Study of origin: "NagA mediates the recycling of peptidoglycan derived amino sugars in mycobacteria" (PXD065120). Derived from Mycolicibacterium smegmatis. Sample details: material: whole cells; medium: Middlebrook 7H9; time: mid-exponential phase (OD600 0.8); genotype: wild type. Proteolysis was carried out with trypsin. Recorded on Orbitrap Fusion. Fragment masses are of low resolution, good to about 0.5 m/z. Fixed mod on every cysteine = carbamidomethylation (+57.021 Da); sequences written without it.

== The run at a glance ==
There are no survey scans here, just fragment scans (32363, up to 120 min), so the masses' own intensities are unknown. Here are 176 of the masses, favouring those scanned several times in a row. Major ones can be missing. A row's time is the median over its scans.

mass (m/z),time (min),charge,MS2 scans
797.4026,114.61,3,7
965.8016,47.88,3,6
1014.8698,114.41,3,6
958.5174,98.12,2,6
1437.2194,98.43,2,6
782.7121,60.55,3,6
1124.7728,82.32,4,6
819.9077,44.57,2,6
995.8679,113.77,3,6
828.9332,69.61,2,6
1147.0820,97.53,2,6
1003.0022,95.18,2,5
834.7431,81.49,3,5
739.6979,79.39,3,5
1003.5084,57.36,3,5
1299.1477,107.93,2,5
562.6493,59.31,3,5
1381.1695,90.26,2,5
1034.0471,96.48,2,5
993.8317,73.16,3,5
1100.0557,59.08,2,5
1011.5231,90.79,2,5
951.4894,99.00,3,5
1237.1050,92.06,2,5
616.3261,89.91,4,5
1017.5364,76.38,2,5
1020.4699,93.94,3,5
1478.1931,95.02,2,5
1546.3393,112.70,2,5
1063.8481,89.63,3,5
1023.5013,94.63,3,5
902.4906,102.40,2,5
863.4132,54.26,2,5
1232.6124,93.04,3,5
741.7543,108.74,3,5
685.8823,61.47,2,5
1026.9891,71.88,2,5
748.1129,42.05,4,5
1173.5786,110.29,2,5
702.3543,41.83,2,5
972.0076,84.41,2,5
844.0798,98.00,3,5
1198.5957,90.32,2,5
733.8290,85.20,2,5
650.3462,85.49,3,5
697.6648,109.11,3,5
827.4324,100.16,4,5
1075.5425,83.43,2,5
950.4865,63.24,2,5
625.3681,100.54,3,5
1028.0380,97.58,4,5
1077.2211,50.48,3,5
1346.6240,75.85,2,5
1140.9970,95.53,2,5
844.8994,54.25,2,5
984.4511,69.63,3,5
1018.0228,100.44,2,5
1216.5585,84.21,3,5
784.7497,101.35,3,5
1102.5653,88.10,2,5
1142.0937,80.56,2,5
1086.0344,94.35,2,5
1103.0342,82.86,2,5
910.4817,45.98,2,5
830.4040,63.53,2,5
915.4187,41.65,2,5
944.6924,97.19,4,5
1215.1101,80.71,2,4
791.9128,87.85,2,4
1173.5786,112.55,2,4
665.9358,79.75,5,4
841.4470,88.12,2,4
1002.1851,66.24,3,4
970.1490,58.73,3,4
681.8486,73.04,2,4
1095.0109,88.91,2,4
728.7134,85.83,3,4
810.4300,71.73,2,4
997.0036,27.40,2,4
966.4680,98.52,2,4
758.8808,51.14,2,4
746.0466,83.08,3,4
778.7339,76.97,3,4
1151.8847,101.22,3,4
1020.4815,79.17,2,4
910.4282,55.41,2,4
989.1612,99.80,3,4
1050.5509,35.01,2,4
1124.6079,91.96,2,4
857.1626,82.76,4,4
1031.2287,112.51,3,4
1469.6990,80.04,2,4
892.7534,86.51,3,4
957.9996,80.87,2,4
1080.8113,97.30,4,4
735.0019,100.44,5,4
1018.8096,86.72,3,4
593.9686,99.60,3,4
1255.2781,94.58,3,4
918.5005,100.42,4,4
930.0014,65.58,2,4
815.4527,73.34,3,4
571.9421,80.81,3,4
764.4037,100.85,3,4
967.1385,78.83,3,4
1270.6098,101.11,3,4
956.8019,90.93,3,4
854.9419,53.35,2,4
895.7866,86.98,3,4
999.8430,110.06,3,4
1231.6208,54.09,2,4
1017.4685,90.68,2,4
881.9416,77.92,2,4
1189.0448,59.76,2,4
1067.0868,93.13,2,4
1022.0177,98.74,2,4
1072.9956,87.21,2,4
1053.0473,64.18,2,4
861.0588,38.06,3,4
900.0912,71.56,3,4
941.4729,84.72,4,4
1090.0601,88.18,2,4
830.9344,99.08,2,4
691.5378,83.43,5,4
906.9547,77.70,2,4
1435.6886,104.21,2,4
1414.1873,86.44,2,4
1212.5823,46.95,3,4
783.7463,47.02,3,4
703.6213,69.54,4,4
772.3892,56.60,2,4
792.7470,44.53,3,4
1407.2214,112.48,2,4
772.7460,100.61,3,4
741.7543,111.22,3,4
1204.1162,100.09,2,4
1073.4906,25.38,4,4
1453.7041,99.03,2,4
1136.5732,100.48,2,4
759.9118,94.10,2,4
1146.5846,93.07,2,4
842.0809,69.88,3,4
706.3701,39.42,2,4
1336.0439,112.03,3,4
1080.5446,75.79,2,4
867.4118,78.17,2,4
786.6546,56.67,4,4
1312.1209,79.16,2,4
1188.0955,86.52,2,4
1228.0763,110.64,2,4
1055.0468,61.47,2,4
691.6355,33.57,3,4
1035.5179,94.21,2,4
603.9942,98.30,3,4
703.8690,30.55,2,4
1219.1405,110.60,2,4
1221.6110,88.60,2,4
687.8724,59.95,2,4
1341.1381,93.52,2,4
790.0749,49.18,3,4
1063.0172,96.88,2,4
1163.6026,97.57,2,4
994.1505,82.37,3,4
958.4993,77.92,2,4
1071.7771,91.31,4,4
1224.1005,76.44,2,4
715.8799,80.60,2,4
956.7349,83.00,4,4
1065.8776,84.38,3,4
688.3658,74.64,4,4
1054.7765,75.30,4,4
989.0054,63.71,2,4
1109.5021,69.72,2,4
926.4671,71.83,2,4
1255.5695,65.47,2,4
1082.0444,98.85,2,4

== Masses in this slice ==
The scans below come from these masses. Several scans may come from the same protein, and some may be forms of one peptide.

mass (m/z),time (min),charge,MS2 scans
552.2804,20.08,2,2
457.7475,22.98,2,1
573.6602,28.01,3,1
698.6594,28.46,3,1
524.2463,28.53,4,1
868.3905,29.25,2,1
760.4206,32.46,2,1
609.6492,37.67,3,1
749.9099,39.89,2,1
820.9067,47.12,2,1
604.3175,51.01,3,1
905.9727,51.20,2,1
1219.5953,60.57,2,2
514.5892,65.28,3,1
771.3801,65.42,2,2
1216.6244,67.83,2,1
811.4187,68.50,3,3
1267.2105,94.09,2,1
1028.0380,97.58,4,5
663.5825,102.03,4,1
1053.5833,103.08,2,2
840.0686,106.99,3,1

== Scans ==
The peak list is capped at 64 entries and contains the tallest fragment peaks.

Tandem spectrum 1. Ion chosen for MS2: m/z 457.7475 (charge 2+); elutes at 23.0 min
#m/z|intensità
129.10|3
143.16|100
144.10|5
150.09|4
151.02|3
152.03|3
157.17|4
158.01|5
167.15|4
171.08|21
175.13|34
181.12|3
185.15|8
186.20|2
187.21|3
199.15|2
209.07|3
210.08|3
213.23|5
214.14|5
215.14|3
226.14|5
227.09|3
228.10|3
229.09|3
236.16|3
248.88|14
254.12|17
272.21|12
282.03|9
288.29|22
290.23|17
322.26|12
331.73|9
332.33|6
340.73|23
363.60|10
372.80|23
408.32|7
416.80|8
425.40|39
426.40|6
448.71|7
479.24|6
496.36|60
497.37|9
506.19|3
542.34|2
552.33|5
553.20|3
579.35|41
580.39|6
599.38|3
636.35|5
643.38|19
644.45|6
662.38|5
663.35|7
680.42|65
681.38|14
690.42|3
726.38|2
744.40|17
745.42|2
Possible sequences:
- GLTM[Oxidation]AHLR (0.99)
Peak identities: 175.13 = y1, 288.29 = y2, 425.40 = y3, 496.36 = y4, 248.88 = y4++, 643.38 = y5, 322.26 = y5++, 744.40 = y6, 372.80 = y6++, 171.08 = b2, 272.21 = b3, 157.17 = y1-H2O, 408.32 = y3-NH3, 726.38 = y6-H2O, 254.12 = b3-H2O, 143.16 = a2, 599.38 = a6, 426.40 = y3 13C, 497.37 = y4 13C, 644.45 = y5 13C, 745.42 = y6 13C

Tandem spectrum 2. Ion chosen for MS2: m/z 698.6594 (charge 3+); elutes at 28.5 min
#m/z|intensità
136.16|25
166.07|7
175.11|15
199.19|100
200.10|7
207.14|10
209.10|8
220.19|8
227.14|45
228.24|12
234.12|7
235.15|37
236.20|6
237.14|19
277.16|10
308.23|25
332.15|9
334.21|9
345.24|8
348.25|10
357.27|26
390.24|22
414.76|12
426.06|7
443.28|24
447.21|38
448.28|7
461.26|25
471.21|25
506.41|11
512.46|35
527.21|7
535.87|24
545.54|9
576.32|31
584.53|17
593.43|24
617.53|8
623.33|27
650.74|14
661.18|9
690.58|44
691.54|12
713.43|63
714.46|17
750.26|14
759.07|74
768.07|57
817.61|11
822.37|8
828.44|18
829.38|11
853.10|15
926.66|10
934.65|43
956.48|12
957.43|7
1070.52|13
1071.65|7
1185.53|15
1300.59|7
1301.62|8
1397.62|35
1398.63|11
Possible sequences:
- LIYAVHPDDNGADHENSAR (0.99)
Peak identities: 175.11 = y1, 447.21 = y4, 576.32 = y5, 713.43 = y6, 357.27 = y6++, 828.44 = y7, 414.76 = y7++, 956.48 = y9, 1070.52 = y10, 535.87 = y10++, 1185.53 = y11, 593.43 = y11++, 1300.59 = y12, 650.74 = y12++, 1397.62 = y13, 768.07 = y14++, 817.61 = y15++, 545.54 = y15+++, 853.10 = y16++, 934.65 = y17++, 623.33 = y17+++, 661.18 = y18+++, 227.14 = b2, 390.24 = b3, 461.26 = b4, 759.07 = y14-H2O++, 209.10 = b2-H2O, 443.28 = b4-H2O, 199.19 = a2, 512.46 = y14+++ or b9++, 136.16 = imm. Y, 448.28 = y4 13C, 714.46 = y6 13C, 829.38 = y7 13C, 957.43 = y9 13C, 1071.65 = y10 13C, 1398.63 = y13 13C

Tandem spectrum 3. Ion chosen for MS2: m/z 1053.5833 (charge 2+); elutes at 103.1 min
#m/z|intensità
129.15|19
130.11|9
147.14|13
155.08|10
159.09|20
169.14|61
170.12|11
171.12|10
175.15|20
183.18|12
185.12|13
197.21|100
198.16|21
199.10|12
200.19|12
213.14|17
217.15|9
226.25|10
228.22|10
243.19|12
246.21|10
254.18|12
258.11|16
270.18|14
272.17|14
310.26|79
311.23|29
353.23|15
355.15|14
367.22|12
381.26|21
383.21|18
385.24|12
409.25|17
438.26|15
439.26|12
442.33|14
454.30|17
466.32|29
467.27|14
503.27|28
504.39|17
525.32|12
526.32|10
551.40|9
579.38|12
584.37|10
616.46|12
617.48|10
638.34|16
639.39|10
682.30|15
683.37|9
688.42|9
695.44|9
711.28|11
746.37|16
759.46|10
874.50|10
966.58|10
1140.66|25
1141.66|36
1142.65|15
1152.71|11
Possible sequences:
- PVIVGIDGSQPAVDAAIWAVK (0.99)
Peak identities: 147.14 = y1, 246.21 = y2, 503.27 = y4, 616.46 = y5, 1140.66 = y11, 197.21 = b2, 310.26 = b3, 409.25 = b4, 466.32 = b5, 579.38 = b6, 966.58 = b10, 129.15 = y1-H2O, 228.22 = y2-H2O, 169.14 = a2, 381.26 = a4, 438.26 = a5, 551.40 = a6, 159.09 = imm. W

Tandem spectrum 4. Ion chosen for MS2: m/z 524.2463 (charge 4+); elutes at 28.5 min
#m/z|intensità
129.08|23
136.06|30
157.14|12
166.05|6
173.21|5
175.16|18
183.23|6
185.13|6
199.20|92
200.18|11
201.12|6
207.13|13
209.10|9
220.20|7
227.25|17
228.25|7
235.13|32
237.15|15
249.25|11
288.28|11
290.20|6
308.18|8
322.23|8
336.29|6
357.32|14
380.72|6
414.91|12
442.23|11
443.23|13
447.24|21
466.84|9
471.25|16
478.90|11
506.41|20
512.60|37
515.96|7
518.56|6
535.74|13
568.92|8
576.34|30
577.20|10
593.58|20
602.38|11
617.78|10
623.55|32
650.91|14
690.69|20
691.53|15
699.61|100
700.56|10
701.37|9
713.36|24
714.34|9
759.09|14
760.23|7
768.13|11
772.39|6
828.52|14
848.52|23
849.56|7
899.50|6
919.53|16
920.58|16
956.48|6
The same neutral mass as scan 2, at another charge and at about the same time. Recurring here: scan 2's y7, y7++, y9, y10++, y11++, y12++, y14++ and y17+++.
Possible sequences:
- LIYAVHPDDNGADHENSAR (0.99)
Peak identities: 175.16 = y1, 447.24 = y4, 576.34 = y5, 713.36 = y6, 357.32 = y6++, 828.52 = y7, 414.91 = y7++, 899.50 = y8, 956.48 = y9, 478.90 = y9++, 535.74 = y10++, 593.58 = y11++, 650.91 = y12++, 699.61 = y13++, 466.84 = y13+++, 768.13 = y14++, 623.55 = y17+++, 227.25 = b2, 157.14 = y1-H2O, 443.23 = b4-H2O, 199.20 = a2, 512.60 = y14+++ or b9++, 136.06 = imm. Y, 577.20 = y5 13C, 714.34 = y6 13C

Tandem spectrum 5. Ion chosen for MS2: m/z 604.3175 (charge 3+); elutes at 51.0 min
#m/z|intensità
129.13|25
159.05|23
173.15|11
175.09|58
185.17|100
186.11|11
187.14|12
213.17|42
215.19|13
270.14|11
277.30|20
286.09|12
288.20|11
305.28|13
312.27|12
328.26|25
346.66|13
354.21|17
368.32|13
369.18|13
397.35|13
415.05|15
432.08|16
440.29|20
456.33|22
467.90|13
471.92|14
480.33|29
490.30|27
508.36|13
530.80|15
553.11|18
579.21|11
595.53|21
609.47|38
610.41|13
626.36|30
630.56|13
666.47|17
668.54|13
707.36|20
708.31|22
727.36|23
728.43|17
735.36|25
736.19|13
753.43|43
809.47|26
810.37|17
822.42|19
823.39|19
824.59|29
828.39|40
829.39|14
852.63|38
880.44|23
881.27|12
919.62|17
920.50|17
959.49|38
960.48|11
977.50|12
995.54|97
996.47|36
Possible sequences:
- LRDAPLSVMTTWQHR (0.99)
Peak identities: 175.09 = y1, 312.27 = y2, 440.29 = y3, 626.36 = y4, 727.36 = y5, 828.39 = y6, 959.49 = y7, 480.33 = y7++, 270.14 = b2, 456.33 = b4, 277.30 = b5++, 666.47 = b6, 753.43 = b7, 852.63 = b8, 159.05 = imm. W, 829.39 = y6 13C, 960.48 = y7 13C

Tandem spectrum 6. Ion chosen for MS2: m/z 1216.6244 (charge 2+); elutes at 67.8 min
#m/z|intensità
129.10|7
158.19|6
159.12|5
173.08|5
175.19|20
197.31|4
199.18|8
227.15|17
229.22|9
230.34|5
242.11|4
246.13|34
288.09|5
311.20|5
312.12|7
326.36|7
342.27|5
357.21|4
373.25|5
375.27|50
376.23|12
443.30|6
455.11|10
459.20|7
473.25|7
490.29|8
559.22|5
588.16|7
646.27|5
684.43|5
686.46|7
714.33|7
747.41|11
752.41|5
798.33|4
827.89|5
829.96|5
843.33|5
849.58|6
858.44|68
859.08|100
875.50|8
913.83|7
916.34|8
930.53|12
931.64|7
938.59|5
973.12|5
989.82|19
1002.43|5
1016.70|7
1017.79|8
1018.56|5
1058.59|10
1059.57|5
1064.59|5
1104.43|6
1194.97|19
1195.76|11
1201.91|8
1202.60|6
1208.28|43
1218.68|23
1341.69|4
Possible sequences:
- ILVEFDGRPSASTALQTGVDEAR (0.99)
Peak identities: 175.19 = y1, 246.13 = y2, 375.27 = y3, 490.29 = y4, 646.27 = y6, 747.41 = y7, 875.50 = y8, 1059.57 = y10, 829.96 = y16++, 989.82 = y19++, 227.15 = b2, 326.36 = b3, 930.53 = b8, 158.19 = y1-NH3, 229.22 = y2-NH3, 357.21 = y3-H2O, 473.25 = y4-NH3, 199.18 = a2, 858.44 = y17++ or y8-NH3, 376.23 = y3 13C, 931.64 = b8 13C

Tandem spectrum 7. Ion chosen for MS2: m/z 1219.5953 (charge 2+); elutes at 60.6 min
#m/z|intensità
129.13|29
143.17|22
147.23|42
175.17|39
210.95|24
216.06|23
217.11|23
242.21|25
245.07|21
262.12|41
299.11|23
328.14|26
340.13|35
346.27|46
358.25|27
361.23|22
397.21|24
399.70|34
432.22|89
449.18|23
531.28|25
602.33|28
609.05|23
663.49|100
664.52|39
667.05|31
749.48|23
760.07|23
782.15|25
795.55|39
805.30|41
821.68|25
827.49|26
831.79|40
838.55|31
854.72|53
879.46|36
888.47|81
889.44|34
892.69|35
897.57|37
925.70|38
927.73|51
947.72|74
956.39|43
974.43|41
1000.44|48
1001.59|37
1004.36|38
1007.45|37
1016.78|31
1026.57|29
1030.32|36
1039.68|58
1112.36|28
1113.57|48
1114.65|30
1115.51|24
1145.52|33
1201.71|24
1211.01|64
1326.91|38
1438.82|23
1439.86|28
Possible sequences:
- TDELDSTHTPVFHQVEGLAVDK (0.99)
Peak identities: 147.23 = y1, 262.12 = y2, 361.23 = y3, 432.22 = y4, 602.33 = y6, 1438.82 = y13, 217.11 = b2, 346.27 = b3, 1000.44 = b9, 1039.68 = b19++, 129.13 = y1-H2O, 245.07 = y2-NH3, 328.14 = b3-H2O, 1001.59 = b9 13C

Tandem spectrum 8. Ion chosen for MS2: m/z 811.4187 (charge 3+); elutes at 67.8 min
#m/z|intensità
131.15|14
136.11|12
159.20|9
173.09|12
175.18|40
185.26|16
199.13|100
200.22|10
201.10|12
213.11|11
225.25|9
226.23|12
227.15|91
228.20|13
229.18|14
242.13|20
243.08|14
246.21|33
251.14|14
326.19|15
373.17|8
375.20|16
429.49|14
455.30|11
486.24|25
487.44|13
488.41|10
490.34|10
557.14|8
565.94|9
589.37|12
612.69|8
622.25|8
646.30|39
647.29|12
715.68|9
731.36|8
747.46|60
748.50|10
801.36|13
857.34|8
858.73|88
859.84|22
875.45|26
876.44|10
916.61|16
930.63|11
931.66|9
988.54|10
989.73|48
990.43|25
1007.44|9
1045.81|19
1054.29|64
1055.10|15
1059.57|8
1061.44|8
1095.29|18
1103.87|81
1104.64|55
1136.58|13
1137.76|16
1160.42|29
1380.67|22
The same neutral mass as scan 6, in a different charge state and at about the same time. Shared peaks include that scan's y2, y3, y4, y6, y7, y8, y10 and y19++.
Possible sequences:
- ILVEFDGRPSASTALQTGVDEAR (0.99)
Peak identities: 175.18 = y1, 246.21 = y2, 375.20 = y3, 490.34 = y4, 589.37 = y5, 646.30 = y6, 747.46 = y7, 875.45 = y8, 988.54 = y9, 1059.57 = y10, 858.73 = y17++, 989.73 = y19++, 1054.29 = y20++, 1103.87 = y21++, 227.15 = b2, 326.19 = b3, 455.30 = b4, 930.63 = b8, 229.18 = y2-NH3, 857.34 = y8-H2O, 199.13 = a2, 647.29 = y6 13C, 748.50 = y7 13C, 876.44 = y8 13C

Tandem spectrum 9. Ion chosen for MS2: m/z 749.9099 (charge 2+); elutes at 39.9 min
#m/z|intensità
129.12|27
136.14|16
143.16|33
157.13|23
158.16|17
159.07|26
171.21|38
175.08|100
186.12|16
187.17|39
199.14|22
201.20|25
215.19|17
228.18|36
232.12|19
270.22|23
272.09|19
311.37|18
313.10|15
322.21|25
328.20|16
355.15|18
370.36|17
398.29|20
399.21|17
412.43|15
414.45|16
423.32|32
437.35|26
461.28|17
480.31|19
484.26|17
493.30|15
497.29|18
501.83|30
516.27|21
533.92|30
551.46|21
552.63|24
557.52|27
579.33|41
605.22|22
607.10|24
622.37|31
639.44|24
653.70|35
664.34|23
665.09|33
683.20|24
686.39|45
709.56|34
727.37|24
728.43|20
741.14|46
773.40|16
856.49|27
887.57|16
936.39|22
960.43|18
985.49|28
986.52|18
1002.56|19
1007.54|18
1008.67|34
Possible sequences:
- AVVQVEFSPPNRR (0.99)
Peak identities: 175.08 = y1, 639.44 = y5, 437.35 = y7++, 1002.56 = y8, 501.83 = y8++, 551.46 = y9++, 665.09 = y11++, 171.21 = b2, 270.22 = b3, 398.29 = b4, 497.29 = b5, 773.40 = b7, 157.13 = y1-H2O, 856.49 = y7-NH3, 985.49 = y8-NH3, 480.31 = b5-NH3, 143.16 = a2, 370.36 = a4, 741.14 = precursor-H2O++, 986.52 = y8-NH3 13C

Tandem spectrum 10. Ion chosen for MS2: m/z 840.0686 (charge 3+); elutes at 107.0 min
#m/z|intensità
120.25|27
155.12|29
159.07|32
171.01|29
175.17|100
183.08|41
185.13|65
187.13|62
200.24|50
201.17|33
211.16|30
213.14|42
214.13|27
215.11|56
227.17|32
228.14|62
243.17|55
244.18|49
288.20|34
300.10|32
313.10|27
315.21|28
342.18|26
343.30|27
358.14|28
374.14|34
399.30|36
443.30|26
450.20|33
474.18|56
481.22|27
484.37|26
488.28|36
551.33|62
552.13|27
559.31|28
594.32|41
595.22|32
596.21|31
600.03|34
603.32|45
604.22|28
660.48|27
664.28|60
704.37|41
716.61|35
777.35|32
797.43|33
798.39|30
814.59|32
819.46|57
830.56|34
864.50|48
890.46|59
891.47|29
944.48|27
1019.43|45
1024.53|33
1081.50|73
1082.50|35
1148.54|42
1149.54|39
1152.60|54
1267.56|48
Possible sequences:
- AGDVTDPAALGALVDAGCSLLTCDR (0.99)
Peak identities: 175.17 = y1, 450.20 = y3, 551.33 = y4, 664.28 = y5, 777.35 = y6, 864.50 = y7, 1024.53 = y8, 1081.50 = y9, 1267.56 = y11, 343.30 = b4, 559.31 = b6, 315.21 = a4, 1152.60 = y10 or b13, 1082.50 = y9 13C

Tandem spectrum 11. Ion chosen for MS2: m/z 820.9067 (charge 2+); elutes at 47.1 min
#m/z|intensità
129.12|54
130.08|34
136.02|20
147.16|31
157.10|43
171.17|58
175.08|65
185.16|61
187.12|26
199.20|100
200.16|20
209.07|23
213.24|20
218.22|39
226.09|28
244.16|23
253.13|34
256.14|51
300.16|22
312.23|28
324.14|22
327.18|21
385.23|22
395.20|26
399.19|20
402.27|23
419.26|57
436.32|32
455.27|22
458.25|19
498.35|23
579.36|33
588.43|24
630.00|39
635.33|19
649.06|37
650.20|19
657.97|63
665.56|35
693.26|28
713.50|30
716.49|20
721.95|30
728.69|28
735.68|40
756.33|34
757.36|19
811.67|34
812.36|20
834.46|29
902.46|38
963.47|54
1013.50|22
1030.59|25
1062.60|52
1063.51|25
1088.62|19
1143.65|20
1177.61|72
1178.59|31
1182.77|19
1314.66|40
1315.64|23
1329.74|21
Possible sequences:
- AIAAHDVEQATDIMR (0.99)
Peak identities: 175.08 = y1, 419.26 = y3, 635.33 = y5, 834.46 = y7, 963.47 = y8, 1062.60 = y9, 1177.61 = y10, 1314.66 = y11, 657.97 = y11++, 185.16 = b2, 256.14 = b3, 327.18 = b4, 579.36 = b6, 402.27 = y3-NH3, 436.32 = a5, 157.10 = a2 or y1-H2O, 811.67 = precursor-H2O++, 1063.51 = y9 13C, 1178.59 = y10 13C, 1315.64 = y11 13C

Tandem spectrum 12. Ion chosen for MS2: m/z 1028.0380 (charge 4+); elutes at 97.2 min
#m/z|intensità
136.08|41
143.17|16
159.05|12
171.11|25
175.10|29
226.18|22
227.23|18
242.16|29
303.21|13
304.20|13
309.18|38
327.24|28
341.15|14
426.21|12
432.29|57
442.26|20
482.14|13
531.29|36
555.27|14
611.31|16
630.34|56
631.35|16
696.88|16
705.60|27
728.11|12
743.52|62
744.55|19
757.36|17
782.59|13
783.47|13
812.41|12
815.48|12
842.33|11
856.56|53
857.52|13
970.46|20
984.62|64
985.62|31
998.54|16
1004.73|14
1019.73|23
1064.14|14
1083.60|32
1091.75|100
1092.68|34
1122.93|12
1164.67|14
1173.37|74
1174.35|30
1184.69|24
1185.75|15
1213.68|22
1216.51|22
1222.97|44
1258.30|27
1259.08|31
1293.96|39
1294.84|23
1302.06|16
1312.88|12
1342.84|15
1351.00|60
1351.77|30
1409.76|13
Possible sequences:
- KRYPELDLELITDHGNTADYVAANPQTVQLIVVGAER (0.99)
Peak identities: 175.10 = y1, 304.20 = y2, 432.29 = y4, 531.29 = y5, 630.34 = y6, 743.52 = y7, 856.56 = y8, 984.62 = y9, 1083.60 = y10, 1184.69 = y11, 1312.88 = y12, 1409.76 = y13, 705.60 = y13++, 143.17 = b2++, 1091.75 = b19++, 1173.37 = b20++, 782.59 = b20+++, 1222.97 = b21++, 815.48 = b21+++, 1258.30 = b22++, 1293.96 = b23++, 1351.00 = b24++, 1122.93 = b30+++, 1213.68 = b21-H2O++, 998.54 = b8-NH3 or b17++, 136.08 = imm. Y, 631.35 = y6 13C, 744.55 = y7 13C, 857.52 = y8 13C, 985.62 = y9 13C, 1185.75 = y11 13C

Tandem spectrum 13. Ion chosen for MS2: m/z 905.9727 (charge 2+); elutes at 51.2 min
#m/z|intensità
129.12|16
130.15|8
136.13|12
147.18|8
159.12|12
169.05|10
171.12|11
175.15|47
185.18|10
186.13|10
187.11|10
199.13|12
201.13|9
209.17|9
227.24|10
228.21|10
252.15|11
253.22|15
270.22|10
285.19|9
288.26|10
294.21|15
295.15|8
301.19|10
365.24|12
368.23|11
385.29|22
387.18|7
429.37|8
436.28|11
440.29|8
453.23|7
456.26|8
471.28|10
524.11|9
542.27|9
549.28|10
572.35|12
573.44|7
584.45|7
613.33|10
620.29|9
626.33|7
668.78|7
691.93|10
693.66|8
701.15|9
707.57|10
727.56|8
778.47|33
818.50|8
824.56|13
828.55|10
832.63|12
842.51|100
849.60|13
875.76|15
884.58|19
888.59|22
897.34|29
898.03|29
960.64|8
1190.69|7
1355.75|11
Same neutral mass as scan 5, in a different charge state and at about the same time. Recurring here: scan 5's b2, b4, y1, y3, y4, y5 and y6.
Possible sequences:
- LRDAPLSVMTTWQHR (0.99)
Peak identities: 175.15 = y1, 440.29 = y3, 626.33 = y4, 727.56 = y5, 828.55 = y6, 1355.75 = y11, 849.60 = y14++, 270.22 = b2, 385.29 = b3, 456.26 = b4, 294.21 = y2-H2O, 252.15 = b2-H2O, 253.22 = b2-NH3, 368.23 = b3-NH3, 584.45 = b11-H2O++, 897.34 = precursor-H2O++, 159.12 = imm. W

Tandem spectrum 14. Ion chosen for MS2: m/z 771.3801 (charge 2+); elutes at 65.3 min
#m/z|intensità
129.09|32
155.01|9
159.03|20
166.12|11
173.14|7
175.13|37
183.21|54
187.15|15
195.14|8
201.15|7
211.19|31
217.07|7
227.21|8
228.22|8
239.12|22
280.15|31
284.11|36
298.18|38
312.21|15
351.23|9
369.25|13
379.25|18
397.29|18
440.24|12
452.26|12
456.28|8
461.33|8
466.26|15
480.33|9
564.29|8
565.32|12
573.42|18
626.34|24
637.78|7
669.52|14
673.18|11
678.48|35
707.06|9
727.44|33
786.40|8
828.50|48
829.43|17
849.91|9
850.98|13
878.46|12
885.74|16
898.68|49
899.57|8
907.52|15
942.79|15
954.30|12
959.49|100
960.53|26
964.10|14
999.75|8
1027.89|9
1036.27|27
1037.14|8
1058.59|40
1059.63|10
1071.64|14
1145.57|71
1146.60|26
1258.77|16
Compared with scan 5, this peptide measures about 269.19 Da lighter. Shared peaks include that scan's y1, y2, y3, y4, y5, y6, y7 and y7++. Shifted by that mass: scan 5's b4 to 187.15 (b2 here), b6 to 397.29 (b4 here).
Possible sequences:
- DAPLSVMTTWQHR (0.99)
Peak identities: 175.13 = y1, 312.21 = y2, 440.24 = y3, 626.34 = y4, 727.44 = y5, 828.50 = y6, 959.49 = y7, 480.33 = y7++, 1058.59 = y8, 1145.57 = y9, 573.42 = y9++, 1258.77 = y10, 678.48 = y11++, 187.15 = b2, 284.11 = b3, 397.29 = b4, 669.52 = y11-H2O++, 379.25 = b4-H2O, 466.26 = b5-H2O, 565.32 = b6-H2O, 369.25 = a4, 456.28 = a5, 829.43 = y6 13C, 960.53 = y7 13C, 1059.63 = y8 13C, 1146.60 = y9 13C

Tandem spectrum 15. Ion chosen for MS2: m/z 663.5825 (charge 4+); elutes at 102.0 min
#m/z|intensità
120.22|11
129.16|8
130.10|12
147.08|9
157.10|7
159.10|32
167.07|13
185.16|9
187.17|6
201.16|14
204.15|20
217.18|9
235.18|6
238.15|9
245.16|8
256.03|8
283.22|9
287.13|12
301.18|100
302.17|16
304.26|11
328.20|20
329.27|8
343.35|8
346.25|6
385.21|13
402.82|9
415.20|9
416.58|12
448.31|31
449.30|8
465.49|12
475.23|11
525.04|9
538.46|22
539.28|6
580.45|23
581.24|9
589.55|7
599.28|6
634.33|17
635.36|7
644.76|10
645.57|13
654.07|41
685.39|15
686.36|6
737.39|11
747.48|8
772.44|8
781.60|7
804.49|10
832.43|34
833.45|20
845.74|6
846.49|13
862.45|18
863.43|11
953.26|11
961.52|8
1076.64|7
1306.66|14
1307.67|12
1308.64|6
Possible sequences:
- FRPHFFPFTEPSAEVDIWFPGK (0.99)
Peak identities: 147.08 = y1, 204.15 = y2, 301.18 = y3, 448.31 = y4, 634.33 = y5, 747.48 = y6, 862.45 = y7, 961.52 = y8, 304.26 = b2, 201.16 = b3++, 685.39 = b5, 343.35 = b5++, 832.43 = b6, 465.49 = b7++, 1076.64 = b8, 589.55 = b9++, 1306.66 = b10, 654.07 = b10++, 781.60 = b13++, 953.26 = b16++, 129.16 = y1-H2O, 130.10 = y1-NH3, 187.17 = y2-NH3, 283.22 = y3-H2O, 287.13 = b2-NH3, 772.44 = b13-H2O++, 804.49 = a6, 159.10 = imm. W, 449.30 = y4 13C, 635.36 = y5 13C, 686.36 = b5 13C, 833.45 = b6 13C, 863.43 = y7 13C, 1307.67 = b10 13C

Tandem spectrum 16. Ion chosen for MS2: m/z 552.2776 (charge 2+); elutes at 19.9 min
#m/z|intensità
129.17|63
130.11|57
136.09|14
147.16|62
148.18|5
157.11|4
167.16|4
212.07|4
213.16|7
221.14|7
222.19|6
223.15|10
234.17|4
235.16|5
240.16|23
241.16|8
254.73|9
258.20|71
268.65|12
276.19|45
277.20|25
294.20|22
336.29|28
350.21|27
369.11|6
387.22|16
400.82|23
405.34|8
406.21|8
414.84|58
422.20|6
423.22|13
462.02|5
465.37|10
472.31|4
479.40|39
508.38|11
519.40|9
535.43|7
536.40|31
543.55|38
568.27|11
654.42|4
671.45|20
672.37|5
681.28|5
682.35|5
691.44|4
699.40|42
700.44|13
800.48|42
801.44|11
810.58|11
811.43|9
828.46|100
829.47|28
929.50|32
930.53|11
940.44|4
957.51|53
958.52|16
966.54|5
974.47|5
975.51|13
Possible sequences:
- HRELYEEK (0.99)
Peak identities: 147.16 = y1, 276.19 = y2, 568.27 = y4, 966.54 = y7, 294.20 = b2, 423.22 = b3, 536.40 = b4, 268.65 = b4++, 699.40 = b5, 350.21 = b5++, 828.46 = b6, 414.84 = b6++, 957.51 = b7, 479.40 = b7++, 129.17 = y1-H2O, 258.20 = y2-H2O, 387.22 = y3-H2O, 519.40 = b4-NH3, 940.44 = b7-NH3, 508.38 = a4, 405.34 = y3 or b3-H2O, 810.58 = y6 or b6-H2O, 543.55 = precursor-H2O++, 136.09 = imm. Y, 700.44 = b5 13C, 829.47 = b6 13C, 958.52 = b7 13C

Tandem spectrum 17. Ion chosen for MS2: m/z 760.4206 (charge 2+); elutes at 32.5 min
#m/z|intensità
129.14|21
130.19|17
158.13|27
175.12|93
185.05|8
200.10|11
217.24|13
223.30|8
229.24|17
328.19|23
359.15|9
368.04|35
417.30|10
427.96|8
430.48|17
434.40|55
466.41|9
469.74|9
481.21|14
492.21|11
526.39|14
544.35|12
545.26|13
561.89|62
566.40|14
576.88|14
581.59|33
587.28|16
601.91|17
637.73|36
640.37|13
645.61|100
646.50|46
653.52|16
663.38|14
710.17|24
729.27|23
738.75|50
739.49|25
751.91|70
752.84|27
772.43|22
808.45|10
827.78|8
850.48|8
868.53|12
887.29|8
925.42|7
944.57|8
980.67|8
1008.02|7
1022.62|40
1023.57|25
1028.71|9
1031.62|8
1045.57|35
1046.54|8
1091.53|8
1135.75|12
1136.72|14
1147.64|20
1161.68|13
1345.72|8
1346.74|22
Possible sequences:
- TEHLGDRAPIALAR (0.99)
Peak identities: 175.12 = y1, 359.15 = y3, 430.48 = y4, 640.37 = y6, 434.40 = y8++, 576.88 = y11++, 645.61 = y12++, 710.17 = y13++, 368.04 = b3, 481.21 = b4, 653.52 = b6, 1161.68 = b11, 581.59 = b11++, 637.73 = b12++, 1345.72 = b13, 158.13 = y1-NH3, 526.39 = y5-NH3, 850.48 = y8-NH3, 1022.62 = y10-NH3, 1135.75 = y11-NH3, 751.91 = precursor-H2O++, 1023.57 = y10-NH3 13C

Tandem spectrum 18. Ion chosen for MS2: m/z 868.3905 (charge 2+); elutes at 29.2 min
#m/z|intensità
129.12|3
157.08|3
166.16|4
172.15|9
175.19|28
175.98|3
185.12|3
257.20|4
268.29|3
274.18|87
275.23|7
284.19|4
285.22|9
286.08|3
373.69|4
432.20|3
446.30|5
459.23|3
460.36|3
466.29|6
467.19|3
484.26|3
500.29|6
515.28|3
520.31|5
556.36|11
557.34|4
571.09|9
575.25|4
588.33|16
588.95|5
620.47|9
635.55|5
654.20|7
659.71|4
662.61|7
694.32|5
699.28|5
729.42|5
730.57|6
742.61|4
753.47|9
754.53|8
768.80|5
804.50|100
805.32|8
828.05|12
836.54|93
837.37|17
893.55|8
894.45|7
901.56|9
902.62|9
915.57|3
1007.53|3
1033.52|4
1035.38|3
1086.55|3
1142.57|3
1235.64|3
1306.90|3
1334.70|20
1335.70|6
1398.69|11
Possible sequences:
- NGIPDM[Oxidation]RDM[Oxidation]VEGDVR (0.99)
Peak identities: 175.19 = y1, 274.18 = y2, 446.30 = y4, 575.25 = y5, 620.47 = y10++, 172.15 = b2, 285.22 = b3, 915.57 = b8, 157.08 = y1-H2O, 804.50 = y7-NH3, 268.29 = b3-NH3, 805.32 = y7-NH3 13C

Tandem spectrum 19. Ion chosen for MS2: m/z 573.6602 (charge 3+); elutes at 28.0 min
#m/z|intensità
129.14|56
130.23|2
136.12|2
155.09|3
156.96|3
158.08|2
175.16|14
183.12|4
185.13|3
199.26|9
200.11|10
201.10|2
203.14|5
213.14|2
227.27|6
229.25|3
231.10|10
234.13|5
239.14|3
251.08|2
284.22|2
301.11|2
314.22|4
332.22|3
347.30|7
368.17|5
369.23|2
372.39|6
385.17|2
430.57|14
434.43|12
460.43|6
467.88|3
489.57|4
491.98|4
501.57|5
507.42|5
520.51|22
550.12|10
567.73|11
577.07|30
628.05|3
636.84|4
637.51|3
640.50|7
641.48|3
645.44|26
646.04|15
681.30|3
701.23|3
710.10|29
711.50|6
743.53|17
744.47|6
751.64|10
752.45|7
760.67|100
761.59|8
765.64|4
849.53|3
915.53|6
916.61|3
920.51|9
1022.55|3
Compared with scan 17, this peptide measures about 199.13 Da heavier. Recurring here: scan 17's y1, y6, y8++, y11++ and y13++.
Possible sequences:
- AKTEHLGDRAPIALAR (0.99)
Peak identities: 175.16 = y1, 640.50 = y6, 711.50 = y7, 434.43 = y8++, 520.51 = y10++, 577.07 = y11++, 710.10 = y13++, 760.67 = y14++, 200.11 = b2, 229.25 = y2-NH3, 751.64 = y14-H2O++, 645.44 = b12++ or y12++, 641.48 = y6 13C

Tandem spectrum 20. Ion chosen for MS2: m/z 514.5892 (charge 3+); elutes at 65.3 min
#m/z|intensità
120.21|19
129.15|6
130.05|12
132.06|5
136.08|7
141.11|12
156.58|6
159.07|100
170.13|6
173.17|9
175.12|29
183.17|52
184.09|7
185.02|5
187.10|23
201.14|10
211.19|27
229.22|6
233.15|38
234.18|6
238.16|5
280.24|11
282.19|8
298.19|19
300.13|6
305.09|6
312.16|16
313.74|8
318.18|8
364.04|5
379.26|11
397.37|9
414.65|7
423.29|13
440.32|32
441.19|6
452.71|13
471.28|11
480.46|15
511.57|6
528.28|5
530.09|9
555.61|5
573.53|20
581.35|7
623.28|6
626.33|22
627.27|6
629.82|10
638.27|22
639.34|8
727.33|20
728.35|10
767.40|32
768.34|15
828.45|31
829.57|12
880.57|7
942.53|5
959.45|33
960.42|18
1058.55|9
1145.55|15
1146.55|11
Same neutral mass as scan 14, at another charge and at about the same time. The peaks in common include scan 14's y4, y5, y6, y7, y7++, y8, y9 and y9++.
Possible sequences:
- DAPLSVMTTWQHR (0.99)
Peak identities: 175.12 = y1, 312.16 = y2, 156.58 = y2++, 440.32 = y3, 626.33 = y4, 313.74 = y4++, 727.33 = y5, 828.45 = y6, 959.45 = y7, 480.46 = y7++, 1058.55 = y8, 530.09 = y8++, 1145.55 = y9, 573.53 = y9++, 629.82 = y10++, 452.71 = y11+++, 187.10 = b2, 423.29 = y3-NH3, 471.28 = y7-H2O++, 379.26 = b4-H2O, 159.07 = imm. W, 441.19 = y3 13C, 627.27 = y4 13C, 728.35 = y5 13C, 829.57 = y6 13C, 960.42 = y7 13C, 1146.55 = y9 13C

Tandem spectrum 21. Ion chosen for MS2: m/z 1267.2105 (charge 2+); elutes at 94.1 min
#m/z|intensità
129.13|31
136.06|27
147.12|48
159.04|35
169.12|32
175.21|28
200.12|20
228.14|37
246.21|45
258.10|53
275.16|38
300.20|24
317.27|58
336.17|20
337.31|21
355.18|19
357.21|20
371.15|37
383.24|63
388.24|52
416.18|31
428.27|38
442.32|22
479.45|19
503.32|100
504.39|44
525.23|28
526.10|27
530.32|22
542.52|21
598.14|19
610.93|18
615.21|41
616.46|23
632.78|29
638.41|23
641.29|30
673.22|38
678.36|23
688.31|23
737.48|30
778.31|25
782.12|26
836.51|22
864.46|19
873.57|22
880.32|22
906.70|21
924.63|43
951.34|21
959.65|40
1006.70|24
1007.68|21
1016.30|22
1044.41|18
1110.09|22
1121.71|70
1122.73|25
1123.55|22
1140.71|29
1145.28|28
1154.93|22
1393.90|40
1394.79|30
Compared with scan 3, this peptide measures about 427.25 Da heavier. The peaks in common include scan 3's y1, y2, y4 and y11. Shifted by that mass: scan 3's b3 to 737.48 (b7 here), b4 to 836.51 (b8 here), b6 to 1006.70 (b10 here), b10 to 1393.90 (b14 here).
Possible sequences:
- SIARPVIVGIDGSQPAVDAAIWAVK (0.99)
Peak identities: 147.12 = y1, 246.21 = y2, 317.27 = y3, 503.32 = y4, 873.57 = y8, 1140.71 = y11, 678.36 = y13++, 428.27 = b4, 525.23 = b5, 737.48 = b7, 836.51 = b8, 1006.70 = b10, 1121.71 = b11, 1393.90 = b14, 959.65 = b20++, 1016.30 = b21++, 129.13 = y1-H2O, 228.14 = y2-H2O, 300.20 = y3-NH3, 159.04 = imm. W, 504.39 = y4 13C, 1122.73 = b11 13C

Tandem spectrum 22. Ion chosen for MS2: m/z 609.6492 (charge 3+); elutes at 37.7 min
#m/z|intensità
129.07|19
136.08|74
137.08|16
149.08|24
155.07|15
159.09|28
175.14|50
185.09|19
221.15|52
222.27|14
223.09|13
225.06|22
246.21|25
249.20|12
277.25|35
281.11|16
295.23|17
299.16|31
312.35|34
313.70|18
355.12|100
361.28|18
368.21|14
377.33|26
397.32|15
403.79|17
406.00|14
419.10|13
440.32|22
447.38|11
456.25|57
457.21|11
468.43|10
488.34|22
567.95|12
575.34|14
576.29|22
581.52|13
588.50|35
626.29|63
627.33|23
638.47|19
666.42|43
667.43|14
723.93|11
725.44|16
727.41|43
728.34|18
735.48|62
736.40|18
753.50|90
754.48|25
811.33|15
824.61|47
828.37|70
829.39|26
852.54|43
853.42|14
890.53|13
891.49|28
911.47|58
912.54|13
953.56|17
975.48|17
Relative to scan 13, this peptide measures about 15.99 Da heavier. Shared peaks include scan 13's b4, y1, y3, y4, y5 and y6.
Possible sequences:
- LRDAPLSVM[Oxidation]TTWQHR (0.99)
Peak identities: 175.14 = y1, 312.35 = y2, 440.32 = y3, 626.29 = y4, 313.70 = y4++, 727.41 = y5, 828.37 = y6, 975.48 = y7, 488.34 = y7++, 581.52 = y9++, 136.08 = b2++, 456.25 = b4, 277.25 = b5++, 666.42 = b6, 753.50 = b7, 377.33 = b7++, 852.54 = b8, 735.48 = b7-H2O, 368.21 = b3-NH3 or b7-H2O++, 159.09 = imm. W, 457.21 = b4 13C, 627.33 = y4 13C, 667.43 = b6 13C, 728.34 = y5 13C, 736.40 = b7-H2O 13C, 754.48 = b7 13C, 829.39 = y6 13C, 853.42 = b8 13C

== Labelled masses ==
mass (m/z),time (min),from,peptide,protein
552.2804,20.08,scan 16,HRELYEEK,Universal stress protein family protein (A0R2V3)
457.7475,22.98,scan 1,GLTM[Oxidation]AHLR,pheS
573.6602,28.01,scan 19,AKTEHLGDRAPIALAR,pheS
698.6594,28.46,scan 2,LIYAVHPDDNGADHENSAR,Universal stress protein family protein (A0R2V3)
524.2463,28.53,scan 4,LIYAVHPDDNGADHENSAR,Universal stress protein family protein (A0R2V3)
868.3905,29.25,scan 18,NGIPDM[Oxidation]RDM[Oxidation]VEGDVR,pheS
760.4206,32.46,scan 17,TEHLGDRAPIALAR,pheS
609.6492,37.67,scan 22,LRDAPLSVM[Oxidation]TTWQHR,Universal stress protein family protein (A0R2V3)
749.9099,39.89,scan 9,AVVQVEFSPPNRR,rimP
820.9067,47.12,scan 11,AIAAHDVEQATDIMR,GntR-family transcriptional regulator (I7G2L2)
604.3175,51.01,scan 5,LRDAPLSVMTTWQHR,Universal stress protein family protein (A0R2V3)
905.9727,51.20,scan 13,LRDAPLSVMTTWQHR,Universal stress protein family protein (A0R2V3)
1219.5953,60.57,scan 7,TDELDSTHTPVFHQVEGLAVDK,pheS
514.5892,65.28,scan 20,DAPLSVMTTWQHR,Universal stress protein family protein (A0R2V3)
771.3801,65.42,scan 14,DAPLSVMTTWQHR,Universal stress protein family protein (A0R2V3)
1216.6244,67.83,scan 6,ILVEFDGRPSASTALQTGVDEAR,Universal stress protein family protein (A0R2V3)
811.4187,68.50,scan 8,ILVEFDGRPSASTALQTGVDEAR,Universal stress protein family protein (A0R2V3)
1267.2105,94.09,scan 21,SIARPVIVGIDGSQPAVDAAIWAVK,Universal stress protein family protein (A0R2V3)
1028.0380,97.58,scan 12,KRYPELDLELITDHGNTADYVAANPQTVQLIVVGAER,Universal stress protein family protein (A0R2V3)
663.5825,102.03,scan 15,FRPHFFPFTEPSAEVDIWFPGK,pheS
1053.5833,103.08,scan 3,PVIVGIDGSQPAVDAAIWAVK,Universal stress protein family protein (A0R2V3)
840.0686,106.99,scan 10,AGDVTDPAALGALVDAGCSLLTCDR,Universal stress protein family protein (A0R2V3)

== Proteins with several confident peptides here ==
- Scans 1, 7, 15, 17, 18 and 19: 6 peptides of Phenylalanine--tRNA ligase alpha subunit (pheS, I7FN65). These scans cover residues 45-60, 217-246, 265-286 and 333-347 of its 356 residues.
- Scans 2, 3, 4, 5, 6, 8, 10, 12, 13, 14, 16, 20, 21 and 22: 9 peptides of Universal stress protein family protein (MSMEG_5245, A0R2V3). These scans cover residues 2-26, 37-55, 145-190, 212-248 and 252-276 of its 280 residues.